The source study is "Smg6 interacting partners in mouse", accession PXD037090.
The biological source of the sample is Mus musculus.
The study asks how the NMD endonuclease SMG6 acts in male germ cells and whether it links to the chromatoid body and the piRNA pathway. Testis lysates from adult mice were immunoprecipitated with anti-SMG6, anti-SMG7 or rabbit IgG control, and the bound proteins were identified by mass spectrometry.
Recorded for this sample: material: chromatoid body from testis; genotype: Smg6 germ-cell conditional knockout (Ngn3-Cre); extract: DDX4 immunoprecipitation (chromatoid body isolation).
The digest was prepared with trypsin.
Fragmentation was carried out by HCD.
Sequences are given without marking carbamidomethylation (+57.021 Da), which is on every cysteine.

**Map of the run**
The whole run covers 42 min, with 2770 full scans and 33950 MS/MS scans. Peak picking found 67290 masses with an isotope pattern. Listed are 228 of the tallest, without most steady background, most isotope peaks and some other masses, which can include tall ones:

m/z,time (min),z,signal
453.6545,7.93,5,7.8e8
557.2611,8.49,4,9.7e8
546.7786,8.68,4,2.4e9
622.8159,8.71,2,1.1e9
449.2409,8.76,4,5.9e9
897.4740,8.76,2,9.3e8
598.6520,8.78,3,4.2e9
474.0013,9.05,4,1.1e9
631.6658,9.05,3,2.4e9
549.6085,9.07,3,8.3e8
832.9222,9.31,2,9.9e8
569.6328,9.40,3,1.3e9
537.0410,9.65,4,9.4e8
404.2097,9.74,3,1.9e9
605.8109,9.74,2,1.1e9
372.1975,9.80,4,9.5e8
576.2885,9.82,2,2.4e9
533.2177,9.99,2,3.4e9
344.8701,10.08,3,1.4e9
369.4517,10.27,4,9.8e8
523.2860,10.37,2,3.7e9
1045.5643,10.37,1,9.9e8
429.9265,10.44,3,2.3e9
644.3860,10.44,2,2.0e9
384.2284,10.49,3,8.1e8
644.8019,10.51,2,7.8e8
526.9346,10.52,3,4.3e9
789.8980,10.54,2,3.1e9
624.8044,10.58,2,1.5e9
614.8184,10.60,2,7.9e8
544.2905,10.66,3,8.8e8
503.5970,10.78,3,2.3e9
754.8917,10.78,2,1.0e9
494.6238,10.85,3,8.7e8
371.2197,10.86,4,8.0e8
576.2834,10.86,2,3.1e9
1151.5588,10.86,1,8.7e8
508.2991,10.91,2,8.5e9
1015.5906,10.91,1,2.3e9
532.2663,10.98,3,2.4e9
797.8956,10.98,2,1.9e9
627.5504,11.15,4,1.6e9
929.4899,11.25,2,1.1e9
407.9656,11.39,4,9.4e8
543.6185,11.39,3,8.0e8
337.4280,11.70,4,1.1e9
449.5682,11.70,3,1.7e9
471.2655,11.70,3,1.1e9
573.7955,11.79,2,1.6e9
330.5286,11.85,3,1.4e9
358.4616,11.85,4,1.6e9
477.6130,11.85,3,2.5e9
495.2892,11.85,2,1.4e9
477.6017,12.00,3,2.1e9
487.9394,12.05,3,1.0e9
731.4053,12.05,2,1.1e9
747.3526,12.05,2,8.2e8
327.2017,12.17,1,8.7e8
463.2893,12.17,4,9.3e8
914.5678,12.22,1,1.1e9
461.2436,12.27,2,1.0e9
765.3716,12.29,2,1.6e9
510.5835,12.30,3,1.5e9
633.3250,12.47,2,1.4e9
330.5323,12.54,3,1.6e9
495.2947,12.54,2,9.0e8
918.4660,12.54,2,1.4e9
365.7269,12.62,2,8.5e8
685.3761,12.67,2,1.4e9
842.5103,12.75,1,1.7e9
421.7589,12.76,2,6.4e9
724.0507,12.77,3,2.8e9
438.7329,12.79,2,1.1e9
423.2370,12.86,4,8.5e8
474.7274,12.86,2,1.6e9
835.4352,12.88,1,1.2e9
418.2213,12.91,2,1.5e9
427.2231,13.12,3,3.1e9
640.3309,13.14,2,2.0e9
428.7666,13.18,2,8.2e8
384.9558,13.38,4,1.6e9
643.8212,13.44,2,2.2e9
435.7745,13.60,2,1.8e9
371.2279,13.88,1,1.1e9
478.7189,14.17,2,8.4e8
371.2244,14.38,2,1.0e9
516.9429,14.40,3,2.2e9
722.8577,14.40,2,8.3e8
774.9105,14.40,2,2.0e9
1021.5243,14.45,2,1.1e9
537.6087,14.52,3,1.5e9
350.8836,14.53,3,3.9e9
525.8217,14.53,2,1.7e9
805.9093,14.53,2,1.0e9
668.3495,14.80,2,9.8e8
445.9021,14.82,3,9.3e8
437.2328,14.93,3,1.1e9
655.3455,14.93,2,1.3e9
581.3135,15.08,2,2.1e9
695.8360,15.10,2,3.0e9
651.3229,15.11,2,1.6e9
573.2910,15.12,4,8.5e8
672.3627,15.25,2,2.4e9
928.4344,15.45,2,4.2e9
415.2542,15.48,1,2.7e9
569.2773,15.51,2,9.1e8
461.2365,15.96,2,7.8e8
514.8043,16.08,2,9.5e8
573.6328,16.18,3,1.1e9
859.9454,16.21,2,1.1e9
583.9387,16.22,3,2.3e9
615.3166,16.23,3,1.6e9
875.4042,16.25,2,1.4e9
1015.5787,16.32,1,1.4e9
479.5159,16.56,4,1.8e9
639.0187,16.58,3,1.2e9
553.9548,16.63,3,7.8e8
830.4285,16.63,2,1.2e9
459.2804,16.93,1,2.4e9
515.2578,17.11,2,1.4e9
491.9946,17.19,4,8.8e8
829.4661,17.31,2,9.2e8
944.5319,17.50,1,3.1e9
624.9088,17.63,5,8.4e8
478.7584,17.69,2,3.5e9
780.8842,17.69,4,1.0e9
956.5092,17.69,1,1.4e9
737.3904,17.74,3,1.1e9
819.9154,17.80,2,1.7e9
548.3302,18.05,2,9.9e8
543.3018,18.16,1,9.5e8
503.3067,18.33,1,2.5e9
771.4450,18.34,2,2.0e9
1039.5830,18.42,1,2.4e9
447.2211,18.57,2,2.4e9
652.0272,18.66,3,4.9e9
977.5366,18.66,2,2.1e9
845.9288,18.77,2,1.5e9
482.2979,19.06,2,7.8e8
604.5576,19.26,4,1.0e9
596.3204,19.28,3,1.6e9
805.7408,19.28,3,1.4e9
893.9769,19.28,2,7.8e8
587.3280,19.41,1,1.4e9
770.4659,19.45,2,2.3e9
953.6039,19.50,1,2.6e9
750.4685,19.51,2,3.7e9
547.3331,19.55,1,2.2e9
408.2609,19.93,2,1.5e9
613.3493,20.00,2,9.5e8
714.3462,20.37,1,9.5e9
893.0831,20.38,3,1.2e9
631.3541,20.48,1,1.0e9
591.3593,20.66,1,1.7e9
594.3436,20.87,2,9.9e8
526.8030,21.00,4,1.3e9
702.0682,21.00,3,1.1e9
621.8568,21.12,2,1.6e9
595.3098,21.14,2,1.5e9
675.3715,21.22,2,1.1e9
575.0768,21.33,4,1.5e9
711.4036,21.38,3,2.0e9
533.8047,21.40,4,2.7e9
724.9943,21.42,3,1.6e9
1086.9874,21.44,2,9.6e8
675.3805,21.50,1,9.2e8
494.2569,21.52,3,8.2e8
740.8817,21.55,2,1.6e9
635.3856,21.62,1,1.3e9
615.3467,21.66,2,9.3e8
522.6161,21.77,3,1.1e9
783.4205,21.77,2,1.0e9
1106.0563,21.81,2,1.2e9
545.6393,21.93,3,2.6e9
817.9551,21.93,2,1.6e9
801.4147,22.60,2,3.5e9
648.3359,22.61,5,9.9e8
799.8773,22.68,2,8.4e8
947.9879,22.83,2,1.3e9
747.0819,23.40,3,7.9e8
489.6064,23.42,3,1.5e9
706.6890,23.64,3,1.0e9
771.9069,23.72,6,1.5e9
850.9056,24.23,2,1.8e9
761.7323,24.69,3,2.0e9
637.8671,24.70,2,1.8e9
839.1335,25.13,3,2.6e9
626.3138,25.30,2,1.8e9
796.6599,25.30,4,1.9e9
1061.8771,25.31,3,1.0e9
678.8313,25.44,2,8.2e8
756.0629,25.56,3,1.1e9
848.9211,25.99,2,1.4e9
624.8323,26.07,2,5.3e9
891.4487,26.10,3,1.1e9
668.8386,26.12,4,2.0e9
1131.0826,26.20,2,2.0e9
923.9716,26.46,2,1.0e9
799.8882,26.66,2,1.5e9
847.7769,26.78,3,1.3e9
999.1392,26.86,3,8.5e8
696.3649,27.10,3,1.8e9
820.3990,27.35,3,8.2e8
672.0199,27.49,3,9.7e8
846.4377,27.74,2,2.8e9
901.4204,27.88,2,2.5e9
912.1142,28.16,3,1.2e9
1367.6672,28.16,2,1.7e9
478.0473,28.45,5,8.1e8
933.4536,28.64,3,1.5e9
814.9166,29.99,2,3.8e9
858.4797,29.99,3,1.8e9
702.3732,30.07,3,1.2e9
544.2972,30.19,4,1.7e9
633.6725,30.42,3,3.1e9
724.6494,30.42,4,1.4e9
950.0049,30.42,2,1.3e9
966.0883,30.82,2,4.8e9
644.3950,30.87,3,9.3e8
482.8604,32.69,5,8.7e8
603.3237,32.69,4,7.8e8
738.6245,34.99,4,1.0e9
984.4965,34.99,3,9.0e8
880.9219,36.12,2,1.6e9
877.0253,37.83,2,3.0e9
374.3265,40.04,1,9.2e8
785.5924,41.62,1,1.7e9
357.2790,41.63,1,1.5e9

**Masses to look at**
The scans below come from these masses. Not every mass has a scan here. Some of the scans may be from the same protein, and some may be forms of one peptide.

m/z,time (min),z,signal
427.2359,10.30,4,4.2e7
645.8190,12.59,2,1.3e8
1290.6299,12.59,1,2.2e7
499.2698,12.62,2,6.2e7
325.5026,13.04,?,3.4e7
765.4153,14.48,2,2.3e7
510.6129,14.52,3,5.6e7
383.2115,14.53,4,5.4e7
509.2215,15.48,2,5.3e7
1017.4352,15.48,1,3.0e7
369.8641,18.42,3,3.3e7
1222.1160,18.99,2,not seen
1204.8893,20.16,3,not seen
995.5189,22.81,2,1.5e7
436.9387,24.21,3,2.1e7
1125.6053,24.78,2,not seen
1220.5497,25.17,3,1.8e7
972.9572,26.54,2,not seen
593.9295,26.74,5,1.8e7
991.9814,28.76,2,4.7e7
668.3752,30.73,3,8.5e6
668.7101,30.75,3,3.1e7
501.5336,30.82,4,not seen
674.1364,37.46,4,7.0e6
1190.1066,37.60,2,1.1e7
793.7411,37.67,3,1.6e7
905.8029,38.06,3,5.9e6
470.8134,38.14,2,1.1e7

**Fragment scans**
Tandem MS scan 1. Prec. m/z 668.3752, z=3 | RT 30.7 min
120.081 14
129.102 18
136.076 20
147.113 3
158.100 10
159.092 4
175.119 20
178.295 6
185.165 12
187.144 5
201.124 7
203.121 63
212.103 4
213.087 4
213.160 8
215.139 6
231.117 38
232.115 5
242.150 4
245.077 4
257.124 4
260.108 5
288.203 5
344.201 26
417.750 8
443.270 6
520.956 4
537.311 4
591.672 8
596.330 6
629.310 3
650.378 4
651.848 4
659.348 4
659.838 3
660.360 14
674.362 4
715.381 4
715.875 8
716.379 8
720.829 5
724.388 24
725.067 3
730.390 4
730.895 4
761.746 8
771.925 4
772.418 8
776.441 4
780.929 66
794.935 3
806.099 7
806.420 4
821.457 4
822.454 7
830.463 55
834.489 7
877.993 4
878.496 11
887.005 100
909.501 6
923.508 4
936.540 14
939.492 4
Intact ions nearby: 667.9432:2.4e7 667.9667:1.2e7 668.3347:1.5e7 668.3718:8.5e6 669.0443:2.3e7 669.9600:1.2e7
Sequences that fit: {"MVLVLQQLEDKFLRDR": "99%"}
Source protein: Glutathione S-transferase theta-2 (Gstt2, Q61133)
What each peak is: {"120.081": "F immonium", "175.119": "y1", "185.165": "int. VL-CO", "203.121": "a2", "213.160": "int. VL", "231.117": "b2", "242.150": "int. LQ", "245.077": "int. ED", "257.124": "int. QQ", "344.201": "b3", "417.750": "y6++", "443.270": "b4", "591.672": "y14+++", "596.330": "y9++", "651.848": "y10-NH3++", "660.360": "y10++", "715.381": "y11-H2O++", "715.875": "y11-NH3++", "716.379": "y11-NH3++ iso1", "724.388": "y11++", "771.925": "y12-H2O++", "772.418": "y12-NH3++", "780.929": "y12++", "821.457": "y13-H2O++", "830.463": "y13++", "834.489": "y6", "877.993": "y14-H2O++", "878.496": "y14-NH3++", "887.005": "y14++", "936.540": "y15++"}

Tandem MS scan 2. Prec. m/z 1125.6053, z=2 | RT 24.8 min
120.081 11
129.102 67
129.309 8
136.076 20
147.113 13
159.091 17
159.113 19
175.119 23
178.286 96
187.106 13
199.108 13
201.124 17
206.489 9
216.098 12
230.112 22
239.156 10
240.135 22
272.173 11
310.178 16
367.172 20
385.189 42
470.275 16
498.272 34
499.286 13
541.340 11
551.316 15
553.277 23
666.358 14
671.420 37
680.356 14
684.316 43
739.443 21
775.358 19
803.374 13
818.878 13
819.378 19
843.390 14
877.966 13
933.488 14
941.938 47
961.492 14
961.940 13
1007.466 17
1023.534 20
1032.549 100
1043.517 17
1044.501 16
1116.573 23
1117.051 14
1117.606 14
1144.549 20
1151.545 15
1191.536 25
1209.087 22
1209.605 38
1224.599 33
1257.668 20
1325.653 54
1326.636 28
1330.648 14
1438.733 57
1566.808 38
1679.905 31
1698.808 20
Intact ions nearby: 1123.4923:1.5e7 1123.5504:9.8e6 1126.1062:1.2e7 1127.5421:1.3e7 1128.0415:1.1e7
Sequences that fit: {"SVPTWLKLTSDDVKEQIYK": "99%"}
Source protein: Small ribosomal subunit protein uS15 (Rps13, P62301)
What each peak is: {"129.102": "y1-H2O", "136.076": "Y immonium", "147.113": "y1", "159.091": "W immonium", "159.113": "a2", "187.106": "b2", "310.178": "y2", "499.286": "int. KEQI", "551.316": "y4", "553.277": "b5-H2O", "666.358": "b6-H2O", "680.356": "y5", "739.443": "int. PTWLKL", "933.488": "y15++", "1023.534": "y17-H2O++", "1032.549": "y17++", "1224.599": "y10", "1325.653": "y11", "1326.636": "b12-NH3", "1438.733": "y12", "1566.808": "y13", "1679.905": "y14"}

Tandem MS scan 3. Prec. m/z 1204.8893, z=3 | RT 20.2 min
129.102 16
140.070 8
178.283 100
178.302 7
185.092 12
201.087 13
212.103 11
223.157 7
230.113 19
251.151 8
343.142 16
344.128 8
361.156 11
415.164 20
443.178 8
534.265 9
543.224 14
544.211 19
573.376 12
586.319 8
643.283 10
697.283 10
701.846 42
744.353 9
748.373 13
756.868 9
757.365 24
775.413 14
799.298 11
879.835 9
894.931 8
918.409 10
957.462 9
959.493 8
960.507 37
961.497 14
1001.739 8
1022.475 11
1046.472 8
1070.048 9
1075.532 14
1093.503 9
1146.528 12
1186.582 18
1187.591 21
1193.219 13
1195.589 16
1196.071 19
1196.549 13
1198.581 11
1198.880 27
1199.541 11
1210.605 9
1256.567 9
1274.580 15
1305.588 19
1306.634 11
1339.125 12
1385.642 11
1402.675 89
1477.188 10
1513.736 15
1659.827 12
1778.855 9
Sequences that fit: {"QTMAEVFEKEQSICAAEEQPTEDGQSDANKIK picked at isotope +1": "75%", "QTMAEVFEKEQSICAAEEQ(+0.98)PTEDGQSDANKIK": "10%"}
Deamidation and a 13C precursor both add about 1 Da.
Source protein: Translocation protein SEC63 homolog (Sec63, Q8VHE0)
What each peak is (best match): {"129.102": "y1-H2O", "201.087": "int. AE", "212.103": "b2-H2O", "230.113": "b2", "343.142": "b3-H2O", "344.128": "b3-NH3", "361.156": "b3", "415.164": "b4-NH3", "443.178": "int. PTED", "543.224": "b5-H2O", "544.211": "b5-NH3", "573.376": "y5", "643.283": "b6-NH3", "701.846": "y13++", "756.868": "y14-H2O++", "757.365": "y14-NH3++", "894.931": "y16++", "918.409": "b8-H2O", "960.507": "y9", "1075.532": "y10", "1093.503": "y20-H2O++", "1186.582": "y11-H2O", "1187.591": "y11-H2O iso1", "1198.880": "precursor-NH3+++", "1274.580": "y23++", "1385.642": "y13-NH3", "1402.675": "y13", "1513.736": "y14-NH3"}

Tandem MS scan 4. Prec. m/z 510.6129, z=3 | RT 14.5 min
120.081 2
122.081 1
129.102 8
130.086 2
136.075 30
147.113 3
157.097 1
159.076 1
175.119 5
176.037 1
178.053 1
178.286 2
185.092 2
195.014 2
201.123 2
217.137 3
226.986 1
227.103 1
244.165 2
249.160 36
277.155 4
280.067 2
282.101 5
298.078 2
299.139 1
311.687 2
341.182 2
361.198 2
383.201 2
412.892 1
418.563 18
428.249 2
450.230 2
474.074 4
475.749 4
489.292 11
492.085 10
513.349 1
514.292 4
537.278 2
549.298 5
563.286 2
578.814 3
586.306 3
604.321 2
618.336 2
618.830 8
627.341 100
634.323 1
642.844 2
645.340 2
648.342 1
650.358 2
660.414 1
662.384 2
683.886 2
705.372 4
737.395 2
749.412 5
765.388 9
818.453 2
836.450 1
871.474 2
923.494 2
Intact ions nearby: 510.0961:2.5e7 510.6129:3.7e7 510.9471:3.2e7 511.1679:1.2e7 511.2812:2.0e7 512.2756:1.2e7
Sequences that fit: {"YIPERGPLDKWR": "99%"}
Source protein: Large ribosomal subunit protein uL16-like (Rpl10l, P86048)
What each peak is: {"136.075": "Y immonium", "175.119": "y1", "227.103": "int. PE", "249.160": "a2", "277.155": "b2", "361.198": "y2", "383.201": "int. PER", "418.563": "y10+++", "489.292": "y3", "514.292": "y8++", "537.278": "int. PERGP", "578.814": "y9++", "586.306": "y4-H2O", "604.321": "y4", "618.336": "y10-H2O++", "618.830": "y10-NH3++", "627.341": "y10++", "650.358": "int. PERGPL", "683.886": "y11++", "871.474": "y7"}

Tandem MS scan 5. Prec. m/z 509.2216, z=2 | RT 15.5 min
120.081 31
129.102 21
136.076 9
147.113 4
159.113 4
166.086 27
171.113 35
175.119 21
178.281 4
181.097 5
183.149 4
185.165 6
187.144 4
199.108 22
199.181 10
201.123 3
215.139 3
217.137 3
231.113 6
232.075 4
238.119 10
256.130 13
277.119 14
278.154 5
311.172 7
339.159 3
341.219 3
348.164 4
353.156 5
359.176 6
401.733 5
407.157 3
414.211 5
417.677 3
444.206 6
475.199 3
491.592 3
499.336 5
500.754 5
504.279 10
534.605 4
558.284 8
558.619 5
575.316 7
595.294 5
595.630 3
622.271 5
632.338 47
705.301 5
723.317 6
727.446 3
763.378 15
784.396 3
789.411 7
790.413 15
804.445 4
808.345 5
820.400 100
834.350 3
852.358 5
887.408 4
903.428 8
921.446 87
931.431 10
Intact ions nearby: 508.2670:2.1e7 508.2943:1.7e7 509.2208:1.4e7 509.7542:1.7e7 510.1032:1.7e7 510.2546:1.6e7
Sequences that fit: {"CGKEFTEF": "95%"}
Source protein: cAMP-dependent protein kinase catalytic subunit alpha (Prkaca, P05132)
What each peak is: {"120.081": "F immonium", "166.086": "y1", "277.119": "y2-H2O", "353.156": "b6-H2O++", "417.677": "b7-H2O++", "475.199": "b4", "622.271": "b5", "705.301": "b6-H2O", "723.317": "b6", "834.350": "b7-H2O", "852.358": "b7"}

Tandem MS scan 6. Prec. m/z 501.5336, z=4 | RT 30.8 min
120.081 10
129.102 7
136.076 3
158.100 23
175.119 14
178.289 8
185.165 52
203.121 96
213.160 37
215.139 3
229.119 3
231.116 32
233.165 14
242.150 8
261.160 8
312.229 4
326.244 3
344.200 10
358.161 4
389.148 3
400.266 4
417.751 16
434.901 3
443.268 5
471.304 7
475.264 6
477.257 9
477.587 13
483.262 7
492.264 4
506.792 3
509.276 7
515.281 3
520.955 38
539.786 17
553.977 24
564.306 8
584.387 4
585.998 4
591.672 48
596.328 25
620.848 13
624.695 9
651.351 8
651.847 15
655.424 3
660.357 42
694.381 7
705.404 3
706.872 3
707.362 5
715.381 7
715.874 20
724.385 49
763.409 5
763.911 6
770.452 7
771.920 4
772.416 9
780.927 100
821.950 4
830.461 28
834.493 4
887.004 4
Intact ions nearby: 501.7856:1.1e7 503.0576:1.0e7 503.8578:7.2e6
The same neutral mass as scan 1, at another charge and at about the same time. Shared peaks include scan 1's y6++, y9++, y10++, y11++, y12++, y13++, y14++ and y14+++.
Sequences that fit: {"MVLVLQQLEDKFLRDR": "99%"}
Source protein: Glutathione S-transferase theta-2 (Gstt2, Q61133)
What each peak is: {"120.081": "F immonium", "175.119": "y1", "185.165": "int. VL-CO", "203.121": "a2", "213.160": "int. VL", "231.116": "b2", "233.165": "int. FL-CO", "242.150": "int. LQ", "261.160": "int. FL", "312.229": "int. VLV", "326.244": "int. LVL", "344.200": "b3", "358.161": "int. LED", "417.751": "y6++", "443.268": "b4", "475.264": "y7++", "483.262": "y11+++", "520.955": "y12+++", "539.786": "y8++", "553.977": "y13+++", "591.672": "y14+++", "596.328": "y9++", "624.695": "y15+++", "651.351": "y10-H2O++", "651.847": "y10-NH3++", "660.357": "y10++", "715.381": "y11-H2O++", "715.874": "y11-NH3++", "724.385": "y11++", "771.920": "y12-H2O++", "772.416": "y12-NH3++", "780.927": "y12++", "821.950": "y13-NH3++", "830.461": "y13++", "834.493": "y6", "887.004": "y14++"}

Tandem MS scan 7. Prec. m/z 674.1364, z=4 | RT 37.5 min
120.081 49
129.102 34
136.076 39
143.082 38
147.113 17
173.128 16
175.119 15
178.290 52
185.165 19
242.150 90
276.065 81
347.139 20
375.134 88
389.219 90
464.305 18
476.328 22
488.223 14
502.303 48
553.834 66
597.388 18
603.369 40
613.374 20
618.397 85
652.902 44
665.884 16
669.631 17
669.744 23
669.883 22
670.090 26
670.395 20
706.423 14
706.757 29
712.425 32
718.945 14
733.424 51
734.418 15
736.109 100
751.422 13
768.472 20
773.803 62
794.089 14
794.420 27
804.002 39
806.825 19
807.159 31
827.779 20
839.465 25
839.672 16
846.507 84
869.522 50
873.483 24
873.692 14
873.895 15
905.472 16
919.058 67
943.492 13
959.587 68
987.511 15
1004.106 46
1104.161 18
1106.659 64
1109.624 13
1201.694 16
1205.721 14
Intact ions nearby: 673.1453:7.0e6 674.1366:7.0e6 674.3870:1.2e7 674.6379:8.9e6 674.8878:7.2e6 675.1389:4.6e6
Sequences that fit: {"CDVIAQGIVMAVKDLEIRIPVVVR": "99%"}
Source protein: Succinate--CoA ligase [ADP-forming] subunit beta, mitochondrial (Sucla2, Q9Z2I9)
What each peak is: {"175.119": "y1", "276.065": "b2", "347.139": "a3", "375.134": "b3", "476.328": "y8++", "488.223": "b4", "597.388": "y10++", "669.631": "precursor-H2O++++", "669.744": "y18+++", "669.883": "precursor-NH3++++", "712.425": "y19+++", "718.945": "y12++", "736.109": "y20+++", "773.803": "y21+++", "804.002": "y14++", "806.825": "y22+++", "807.159": "y22+++ iso1", "869.522": "y15++", "919.058": "y16++", "1004.106": "y18++"}

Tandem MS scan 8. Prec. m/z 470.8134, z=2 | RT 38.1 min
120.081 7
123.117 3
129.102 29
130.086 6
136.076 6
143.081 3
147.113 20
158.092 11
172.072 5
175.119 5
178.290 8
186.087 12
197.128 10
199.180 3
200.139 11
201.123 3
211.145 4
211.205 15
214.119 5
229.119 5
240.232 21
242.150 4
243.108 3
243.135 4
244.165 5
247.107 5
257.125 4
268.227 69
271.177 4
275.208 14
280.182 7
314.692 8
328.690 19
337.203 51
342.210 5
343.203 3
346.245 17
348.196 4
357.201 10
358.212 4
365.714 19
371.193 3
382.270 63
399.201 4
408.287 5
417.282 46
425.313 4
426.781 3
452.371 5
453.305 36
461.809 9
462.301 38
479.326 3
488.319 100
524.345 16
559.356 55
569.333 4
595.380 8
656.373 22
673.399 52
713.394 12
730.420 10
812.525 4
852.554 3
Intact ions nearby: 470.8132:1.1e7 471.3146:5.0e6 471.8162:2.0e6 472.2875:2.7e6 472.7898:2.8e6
Sequences that fit: {"(+210.20)-GNAAAAKK": "90%"}
Source protein: cAMP-dependent protein kinase catalytic subunit alpha (Prkaca, P05132)
What each peak is: {"129.102": "y1-H2O", "130.086": "y1-NH3", "143.081": "int. AA", "147.113": "y1", "158.092": "int. NA-CO", "186.087": "int. NA", "200.139": "int. AK", "214.119": "int. AAA", "240.232": "a1", "257.125": "int. NAA", "268.227": "b1", "271.177": "int. AAK", "275.208": "y2", "280.182": "y6++", "328.690": "y7-NH3++", "337.203": "y7++", "346.245": "y3", "382.270": "b2", "417.282": "y4", "425.313": "a3", "453.305": "b3", "461.809": "precursor-H2O++", "462.301": "precursor-NH3++", "488.319": "y5", "524.345": "b4", "559.356": "y6", "595.380": "b5", "656.373": "y7-NH3", "673.399": "y7"}

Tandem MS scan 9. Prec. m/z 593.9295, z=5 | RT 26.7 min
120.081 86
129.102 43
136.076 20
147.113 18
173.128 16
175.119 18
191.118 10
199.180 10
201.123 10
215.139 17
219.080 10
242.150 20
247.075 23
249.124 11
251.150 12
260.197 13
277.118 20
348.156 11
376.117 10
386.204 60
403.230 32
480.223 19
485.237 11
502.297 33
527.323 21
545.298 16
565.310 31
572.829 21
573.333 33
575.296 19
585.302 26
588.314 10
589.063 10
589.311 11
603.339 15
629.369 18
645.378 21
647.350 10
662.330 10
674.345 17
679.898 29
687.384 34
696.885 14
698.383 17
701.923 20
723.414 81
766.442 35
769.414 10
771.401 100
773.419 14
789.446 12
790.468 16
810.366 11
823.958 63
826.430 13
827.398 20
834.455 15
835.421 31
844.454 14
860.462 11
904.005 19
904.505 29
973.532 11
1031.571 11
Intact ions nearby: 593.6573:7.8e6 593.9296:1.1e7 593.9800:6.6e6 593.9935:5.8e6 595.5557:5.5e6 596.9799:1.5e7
Sequences that fit: {"NGKDLGLAFEIPAHIKNQALFPACVLK picked at isotope +1": "90%"}
Source protein: ATP-dependent RNA helicase DDX1 (Ddx1, Q91VR5)
What each peak is: {"120.081": "F immonium", "129.102": "y1-H2O", "147.113": "y1", "260.197": "y2", "565.310": "y10-NH3++", "585.302": "b6", "687.384": "y6", "698.383": "b7", "769.414": "b8", "834.455": "y7", "844.454": "b16-NH3++", "904.005": "y16++", "904.505": "y16++ iso1"}

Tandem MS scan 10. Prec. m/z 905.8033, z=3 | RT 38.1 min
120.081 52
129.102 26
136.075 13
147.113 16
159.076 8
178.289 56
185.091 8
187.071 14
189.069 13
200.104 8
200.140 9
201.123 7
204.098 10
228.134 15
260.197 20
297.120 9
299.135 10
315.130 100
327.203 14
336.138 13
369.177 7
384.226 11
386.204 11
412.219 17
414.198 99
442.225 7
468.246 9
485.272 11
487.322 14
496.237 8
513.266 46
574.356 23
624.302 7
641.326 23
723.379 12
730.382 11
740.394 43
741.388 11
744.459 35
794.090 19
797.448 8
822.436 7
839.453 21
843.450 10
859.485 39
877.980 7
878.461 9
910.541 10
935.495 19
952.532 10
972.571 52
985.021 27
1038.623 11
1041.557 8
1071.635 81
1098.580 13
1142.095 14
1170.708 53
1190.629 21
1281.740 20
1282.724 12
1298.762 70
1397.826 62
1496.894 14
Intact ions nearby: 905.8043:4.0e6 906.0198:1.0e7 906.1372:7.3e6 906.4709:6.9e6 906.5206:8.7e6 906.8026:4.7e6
Sequences that fit: {"MGFPSNIVDSAAENMIKLYNLFLK": "99%"}
Source protein: Succinate--CoA ligase [ADP-forming] subunit beta, mitochondrial (Sucla2, Q9Z2I9)
What each peak is: {"120.081": "F immonium", "129.102": "y1-H2O", "136.075": "Y immonium", "147.113": "y1", "189.069": "b2", "260.197": "y2", "336.138": "b3", "794.090": "y21+++", "797.448": "y6", "877.980": "y15++", "910.541": "y7", "935.495": "y16++", "985.021": "y17++", "1038.623": "y8", "1041.557": "y18++", "1098.580": "y19++", "1142.095": "y20++", "1190.629": "y21++"}

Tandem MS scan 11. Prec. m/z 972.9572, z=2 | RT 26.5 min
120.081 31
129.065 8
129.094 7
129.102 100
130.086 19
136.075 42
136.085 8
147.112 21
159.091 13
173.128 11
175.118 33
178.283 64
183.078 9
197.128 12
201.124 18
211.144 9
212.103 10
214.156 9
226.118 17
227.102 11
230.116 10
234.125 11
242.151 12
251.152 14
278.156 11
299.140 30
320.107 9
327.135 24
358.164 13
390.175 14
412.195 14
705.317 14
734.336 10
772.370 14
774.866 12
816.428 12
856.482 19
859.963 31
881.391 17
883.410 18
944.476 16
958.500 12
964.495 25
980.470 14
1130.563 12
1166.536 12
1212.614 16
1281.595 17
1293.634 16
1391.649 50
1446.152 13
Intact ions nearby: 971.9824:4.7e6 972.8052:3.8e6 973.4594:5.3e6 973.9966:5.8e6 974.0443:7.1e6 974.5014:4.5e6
Sequences that fit: {"YYVQPQWVFDCVNAR": "99%"}
Source protein: Pescadillo homolog (Pes1, Q9EQ61)
What each peak is: {"120.081": "F immonium", "136.075": "Y immonium", "159.091": "W immonium", "175.118": "y1", "299.140": "a2", "327.135": "b2", "412.195": "int. PQW", "881.391": "y7", "980.470": "y8", "1166.536": "y9", "1391.649": "y11"}

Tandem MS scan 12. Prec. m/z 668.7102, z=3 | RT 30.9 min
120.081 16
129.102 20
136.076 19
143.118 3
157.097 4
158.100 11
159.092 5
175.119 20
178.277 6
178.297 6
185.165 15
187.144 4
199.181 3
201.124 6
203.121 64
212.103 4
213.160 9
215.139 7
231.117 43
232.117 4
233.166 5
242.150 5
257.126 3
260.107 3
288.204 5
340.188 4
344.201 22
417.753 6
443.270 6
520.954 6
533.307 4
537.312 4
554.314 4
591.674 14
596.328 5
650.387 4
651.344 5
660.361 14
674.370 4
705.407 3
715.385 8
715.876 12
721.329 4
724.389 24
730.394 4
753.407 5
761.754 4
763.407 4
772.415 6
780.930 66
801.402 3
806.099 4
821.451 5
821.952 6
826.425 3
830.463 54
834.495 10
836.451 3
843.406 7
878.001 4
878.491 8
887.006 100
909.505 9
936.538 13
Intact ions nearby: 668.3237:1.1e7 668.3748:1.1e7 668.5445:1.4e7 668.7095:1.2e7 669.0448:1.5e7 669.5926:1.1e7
Sequences that fit: {"MVLVLQQLEDKFLRDR picked at isotope +1": "99%"}
Source protein: Glutathione S-transferase theta-2 (Gstt2, Q61133)
What each peak is: {"120.081": "F immonium", "175.119": "y1", "185.165": "int. VL-CO", "203.121": "a2", "213.160": "int. VL", "231.117": "b2", "242.150": "int. LQ", "257.126": "int. QQ", "344.201": "b3", "417.753": "y6++", "443.270": "b4", "591.674": "y14+++", "596.328": "y9++", "660.361": "y10++", "715.385": "y11-H2O++", "715.876": "y11-NH3++", "724.389": "y11++", "772.415": "y12-NH3++", "780.930": "y12++", "821.451": "y13-H2O++", "821.952": "y13-NH3++", "830.463": "y13++", "834.495": "y6", "878.001": "y14-H2O++", "878.491": "y14-NH3++", "887.006": "y14++", "936.538": "y15++"}

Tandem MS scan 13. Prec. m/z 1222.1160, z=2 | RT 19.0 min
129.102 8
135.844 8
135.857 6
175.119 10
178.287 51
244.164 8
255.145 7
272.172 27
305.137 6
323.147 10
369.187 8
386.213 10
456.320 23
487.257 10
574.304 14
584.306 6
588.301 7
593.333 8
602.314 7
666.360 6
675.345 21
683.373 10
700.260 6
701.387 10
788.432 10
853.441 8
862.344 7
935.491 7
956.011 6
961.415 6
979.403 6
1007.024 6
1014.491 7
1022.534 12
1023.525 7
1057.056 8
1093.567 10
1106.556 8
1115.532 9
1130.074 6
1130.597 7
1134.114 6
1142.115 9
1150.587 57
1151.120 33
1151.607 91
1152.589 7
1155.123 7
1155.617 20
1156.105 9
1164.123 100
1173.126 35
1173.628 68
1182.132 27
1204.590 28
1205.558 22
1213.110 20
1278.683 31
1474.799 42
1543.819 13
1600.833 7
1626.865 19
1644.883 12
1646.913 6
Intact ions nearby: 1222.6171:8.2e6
Sequences that fit: {"GQHMSEQFSQVNCLNKVPVLK": "60%"}
Source protein: Glutathione S-transferase theta-2 (Gstt2, Q61133), if the peptide is right
What each peak is: {"129.102": "y1-H2O", "305.137": "b3-H2O", "323.147": "b3", "456.320": "y4", "1213.110": "precursor-H2O++"}

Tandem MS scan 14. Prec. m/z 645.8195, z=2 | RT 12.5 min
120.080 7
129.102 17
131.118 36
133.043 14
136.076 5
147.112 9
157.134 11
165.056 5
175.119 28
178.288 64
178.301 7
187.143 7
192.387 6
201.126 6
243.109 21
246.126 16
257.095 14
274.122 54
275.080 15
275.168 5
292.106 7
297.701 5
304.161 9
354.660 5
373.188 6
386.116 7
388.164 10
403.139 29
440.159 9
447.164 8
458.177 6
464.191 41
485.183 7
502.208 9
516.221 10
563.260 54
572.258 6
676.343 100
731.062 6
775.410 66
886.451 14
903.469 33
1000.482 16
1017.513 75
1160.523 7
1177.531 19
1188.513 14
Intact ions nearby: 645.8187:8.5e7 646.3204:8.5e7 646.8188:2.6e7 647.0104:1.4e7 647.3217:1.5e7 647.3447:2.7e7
Sequences that fit: {"ICNQVLVCER": "99%"}
Source protein: Succinate--CoA ligase [ADP-forming] subunit beta, mitochondrial (Sucla2, Q9Z2I9)
What each peak is: {"133.043": "C(cam) immonium", "175.119": "y1", "243.109": "int. NQ", "246.126": "a2", "274.122": "b2", "275.080": "int. CN", "304.161": "y2", "373.188": "int. LVC", "388.164": "b3", "403.139": "int. CNQ", "447.164": "y3-NH3", "464.191": "y3", "502.208": "int. CNQV", "516.221": "b4", "563.260": "y4", "676.343": "y5", "775.410": "y6", "886.451": "y7-NH3", "903.469": "y7", "1000.482": "y8-NH3", "1017.513": "y8", "1160.523": "y9-NH3"}

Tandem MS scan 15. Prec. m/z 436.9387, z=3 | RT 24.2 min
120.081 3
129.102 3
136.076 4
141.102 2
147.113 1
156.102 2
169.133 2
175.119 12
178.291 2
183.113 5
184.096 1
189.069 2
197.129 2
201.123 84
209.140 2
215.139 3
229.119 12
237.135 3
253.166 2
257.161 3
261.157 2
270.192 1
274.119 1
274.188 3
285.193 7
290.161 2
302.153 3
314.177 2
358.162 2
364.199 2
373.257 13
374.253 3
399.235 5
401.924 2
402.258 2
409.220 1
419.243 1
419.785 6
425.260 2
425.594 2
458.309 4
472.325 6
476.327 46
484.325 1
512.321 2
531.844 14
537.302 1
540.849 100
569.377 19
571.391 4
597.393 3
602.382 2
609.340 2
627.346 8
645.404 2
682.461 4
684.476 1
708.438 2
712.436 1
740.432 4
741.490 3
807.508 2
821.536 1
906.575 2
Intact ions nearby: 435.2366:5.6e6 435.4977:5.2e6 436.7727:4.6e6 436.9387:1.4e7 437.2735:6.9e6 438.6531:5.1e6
Against scan 7, this peptide measures about 1384.72 Da lighter. Recurring here: scan 7's y1, y8++ and y10++.
Sequences that fit: {"DLEIRIPVVVR": "99%"}
Source protein: Succinate--CoA ligase [ADP-forming] subunit beta, mitochondrial (Sucla2, Q9Z2I9)
What each peak is: {"169.133": "int. PV-CO", "175.119": "y1", "197.129": "int. PV", "201.123": "a2", "229.119": "b2", "257.161": "y2-NH3", "270.192": "int. IR", "274.188": "y2", "285.193": "y5++", "314.177": "b5++", "358.162": "b3", "373.257": "y3", "399.235": "int. EIR", "419.243": "b7++", "419.785": "y7++", "472.325": "y4", "476.327": "y8++", "512.321": "int. LEIR", "531.844": "y9-H2O++", "540.849": "y9++", "569.377": "y5", "597.393": "y10++", "609.340": "b5-H2O", "627.346": "b5", "682.461": "y6", "712.436": "a6", "740.432": "b6", "821.536": "y7-NH3"}

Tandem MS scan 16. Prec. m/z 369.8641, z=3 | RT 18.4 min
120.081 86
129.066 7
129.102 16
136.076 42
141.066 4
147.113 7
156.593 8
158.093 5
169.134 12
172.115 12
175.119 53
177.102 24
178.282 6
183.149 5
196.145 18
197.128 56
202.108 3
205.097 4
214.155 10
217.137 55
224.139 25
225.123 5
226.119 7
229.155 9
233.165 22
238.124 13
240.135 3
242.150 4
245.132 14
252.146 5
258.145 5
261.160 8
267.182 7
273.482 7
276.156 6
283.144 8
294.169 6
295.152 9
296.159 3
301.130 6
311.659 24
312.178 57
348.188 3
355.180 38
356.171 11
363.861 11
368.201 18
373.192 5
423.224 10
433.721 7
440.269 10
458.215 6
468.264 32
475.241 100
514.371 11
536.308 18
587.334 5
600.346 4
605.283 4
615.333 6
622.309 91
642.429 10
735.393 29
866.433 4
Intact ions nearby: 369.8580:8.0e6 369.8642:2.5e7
Sequences that fit: {"QLMLFYHR": "99%"}
Source protein: Cilia- and flagella-associated protein 298 (Cfap298, Q8BL95)
What each peak is: {"120.081": "F immonium", "136.076": "Y immonium", "156.593": "y2++", "158.093": "y1-NH3", "175.119": "y1", "214.155": "a2", "217.137": "int. LM-CO", "224.139": "b2-H2O", "225.123": "b2-NH3", "233.165": "int. LF-CO", "238.124": "y3++", "242.150": "b2", "245.132": "int. LM", "261.160": "int. LF", "294.169": "y2-H2O", "295.152": "y2-NH3", "301.130": "int. YH", "311.659": "y4++", "312.178": "y2", "355.180": "b3-H2O", "363.861": "precursor-H2O+++", "368.201": "y5++", "373.192": "b3", "433.721": "y6++", "458.215": "y3-NH3", "468.264": "b4-H2O", "475.241": "y3", "605.283": "y4-NH3", "615.333": "b5-H2O", "622.309": "y4", "735.393": "y5", "866.433": "y6"}

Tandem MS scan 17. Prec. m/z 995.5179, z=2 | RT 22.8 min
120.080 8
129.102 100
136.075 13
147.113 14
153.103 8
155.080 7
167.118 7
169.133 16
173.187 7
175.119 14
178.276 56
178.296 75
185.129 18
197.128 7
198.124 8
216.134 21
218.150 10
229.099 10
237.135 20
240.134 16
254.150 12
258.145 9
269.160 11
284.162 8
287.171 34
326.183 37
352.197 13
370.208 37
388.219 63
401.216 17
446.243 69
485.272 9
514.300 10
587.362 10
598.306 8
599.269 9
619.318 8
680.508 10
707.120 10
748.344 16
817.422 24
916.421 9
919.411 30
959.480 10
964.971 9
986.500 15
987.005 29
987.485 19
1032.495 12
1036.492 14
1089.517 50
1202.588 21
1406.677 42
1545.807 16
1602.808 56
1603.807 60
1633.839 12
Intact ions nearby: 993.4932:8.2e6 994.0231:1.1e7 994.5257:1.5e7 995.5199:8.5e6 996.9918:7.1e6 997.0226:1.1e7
Sequences that fit: {"ASKTPVGFIGLGNMGNPMAK": "99%"}
Source protein: 3-hydroxyisobutyrate dehydrogenase, mitochondrial (Hibadh, Q99L13)
What each peak is: {"120.080": "F immonium", "129.102": "y1-H2O", "147.113": "y1", "169.133": "int. PV-CO", "197.128": "int. PV", "198.124": "int. SK-H2O", "216.134": "int. SK", "218.150": "y2", "229.099": "int. PM", "254.150": "int. PVG", "269.160": "b3-H2O", "287.171": "b3", "370.208": "b4-H2O", "388.219": "b4", "401.216": "int. PVGF", "446.243": "y4", "485.272": "b5", "514.300": "int. PVGFI", "748.344": "y7", "919.411": "y9", "986.500": "precursor-H2O++", "987.005": "precursor-NH3++", "1032.495": "y10", "1089.517": "y11", "1202.588": "y12", "1406.677": "y14", "1602.808": "y16", "1603.807": "y16 iso1"}

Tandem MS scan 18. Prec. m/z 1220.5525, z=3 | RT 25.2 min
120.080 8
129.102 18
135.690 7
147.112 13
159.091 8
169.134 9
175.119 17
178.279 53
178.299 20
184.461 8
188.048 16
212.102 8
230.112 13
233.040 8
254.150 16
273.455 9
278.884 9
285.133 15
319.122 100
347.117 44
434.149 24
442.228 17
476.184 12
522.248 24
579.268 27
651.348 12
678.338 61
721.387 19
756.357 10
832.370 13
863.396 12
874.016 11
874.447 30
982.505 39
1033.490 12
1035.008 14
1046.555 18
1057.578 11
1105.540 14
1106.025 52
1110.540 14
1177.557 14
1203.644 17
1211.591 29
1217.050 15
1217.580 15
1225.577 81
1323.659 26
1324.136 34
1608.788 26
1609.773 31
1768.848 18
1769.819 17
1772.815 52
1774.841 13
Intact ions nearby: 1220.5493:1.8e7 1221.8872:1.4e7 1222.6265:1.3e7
Sequences that fit: {"CWSSDTYNPVPGVMHGVPSSNNYQGGFGTTLMAK": "90%"}
Source protein: 3-hydroxyisobutyrate dehydrogenase, mitochondrial (Hibadh, Q99L13)
What each peak is: {"120.080": "F immonium", "129.102": "y1-H2O", "147.112": "y1", "159.091": "W immonium", "254.150": "int. VPG", "319.122": "a2", "347.117": "b2", "434.149": "b3", "522.248": "int. PGVMH", "579.268": "int. PGVMHG", "721.387": "y7", "982.505": "y10", "1033.490": "y20++", "1110.540": "y11", "1217.050": "y24-NH3++", "1225.577": "y24++", "1323.659": "y26++", "1772.815": "y17"}

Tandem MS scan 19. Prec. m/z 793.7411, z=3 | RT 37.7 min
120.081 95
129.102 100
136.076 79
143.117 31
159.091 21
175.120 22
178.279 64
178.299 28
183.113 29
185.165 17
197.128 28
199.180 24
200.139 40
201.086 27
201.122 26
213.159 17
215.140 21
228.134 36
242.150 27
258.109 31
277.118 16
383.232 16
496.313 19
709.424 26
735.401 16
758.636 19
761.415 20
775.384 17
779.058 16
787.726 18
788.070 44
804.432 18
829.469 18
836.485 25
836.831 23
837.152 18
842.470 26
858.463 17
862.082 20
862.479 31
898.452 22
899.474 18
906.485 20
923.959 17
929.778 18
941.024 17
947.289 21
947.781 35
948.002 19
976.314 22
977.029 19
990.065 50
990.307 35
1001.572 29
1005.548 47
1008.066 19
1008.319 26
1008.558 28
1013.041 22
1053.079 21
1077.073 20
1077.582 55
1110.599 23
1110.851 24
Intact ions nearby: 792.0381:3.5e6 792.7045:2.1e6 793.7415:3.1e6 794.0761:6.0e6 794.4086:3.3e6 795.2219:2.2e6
Sequences that fit: {"QVEAGVFVTMEMVKDALDQLR": "90%"}
Source protein: Cilia- and flagella-associated protein 298 (Cfap298, Q8BL95)
What each peak is: {"120.081": "F immonium", "175.120": "y1", "200.139": "a2", "228.134": "b2", "775.384": "b14++", "787.726": "precursor-H2O+++", "788.070": "precursor-NH3+++", "898.452": "y15++", "948.002": "y16++"}

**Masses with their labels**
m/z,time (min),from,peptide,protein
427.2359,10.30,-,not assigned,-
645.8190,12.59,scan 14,ICNQVLVCER,Sucla2
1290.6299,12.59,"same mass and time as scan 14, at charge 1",ICNQVLVCER,Sucla2
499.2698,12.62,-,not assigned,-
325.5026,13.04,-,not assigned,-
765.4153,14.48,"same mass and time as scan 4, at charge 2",YIPERGPLDKWR,Rpl10l
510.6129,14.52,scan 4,YIPERGPLDKWR,Rpl10l
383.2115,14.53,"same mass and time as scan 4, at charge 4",YIPERGPLDKWR,Rpl10l
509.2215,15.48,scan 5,CGKEFTEF,Prkaca
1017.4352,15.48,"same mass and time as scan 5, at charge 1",CGKEFTEF,Prkaca
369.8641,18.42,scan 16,QLMLFYHR,Cfap298
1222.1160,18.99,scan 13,GQHMSEQFSQVNCLNKVPVLK (uncertain),"Gstt2, if the peptide is right"
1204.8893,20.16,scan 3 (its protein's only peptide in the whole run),QTMAEVFEKEQSICAAEEQPTEDGQSDANKIK picked at isotope +1 (uncertain),Sec63 (rests on one peptide)
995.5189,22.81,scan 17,ASKTPVGFIGLGNMGNPMAK,Hibadh
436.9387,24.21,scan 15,DLEIRIPVVVR,Sucla2
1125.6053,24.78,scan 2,SVPTWLKLTSDDVKEQIYK,Rps13
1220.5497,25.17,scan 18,CWSSDTYNPVPGVMHGVPSSNNYQGGFGTTLMAK,Hibadh
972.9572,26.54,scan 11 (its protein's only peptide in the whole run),YYVQPQWVFDCVNAR,Pes1 (rests on one peptide)
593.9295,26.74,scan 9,NGKDLGLAFEIPAHIKNQALFPACVLK picked at isotope +1,Ddx1
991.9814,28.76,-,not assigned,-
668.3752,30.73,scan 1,MVLVLQQLEDKFLRDR,Gstt2
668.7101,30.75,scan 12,MVLVLQQLEDKFLRDR picked at isotope +1,Gstt2
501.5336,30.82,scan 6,MVLVLQQLEDKFLRDR,Gstt2
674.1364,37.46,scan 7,CDVIAQGIVMAVKDLEIRIPVVVR,Sucla2
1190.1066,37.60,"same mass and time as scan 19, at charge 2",QVEAGVFVTMEMVKDALDQLR,Cfap298
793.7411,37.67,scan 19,QVEAGVFVTMEMVKDALDQLR,Cfap298
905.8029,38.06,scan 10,MGFPSNIVDSAAENMIKLYNLFLK,Sucla2
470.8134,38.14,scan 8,(+210.20)-GNAAAAKK,Prkaca

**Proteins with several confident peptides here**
- Scans 5 and 8: 2 peptides of cAMP-dependent protein kinase catalytic subunit alpha (Prkaca, P05132). These scans cover residues 2-9 and 344-351 of its 351 residues.
- Scans 7, 10, 14 and 15: 4 peptides of Succinate--CoA ligase [ADP-forming] subunit beta, mitochondrial (Sucla2, Q9Z2I9). These scans cover residues 151-160, 226-249 and 384-407 of its 463 residues.
- Scans 16 and 19: 2 peptides of Cilia- and flagella-associated protein 298 (Cfap298, Q8BL95). These scans cover residues 127-147 and 241-248 of its 290 residues.
- Scans 17 and 18: 2 peptides of 3-hydroxyisobutyrate dehydrogenase, mitochondrial (Hibadh, Q99L13). These scans cover residues 36-55 and 250-283 of its 335 residues.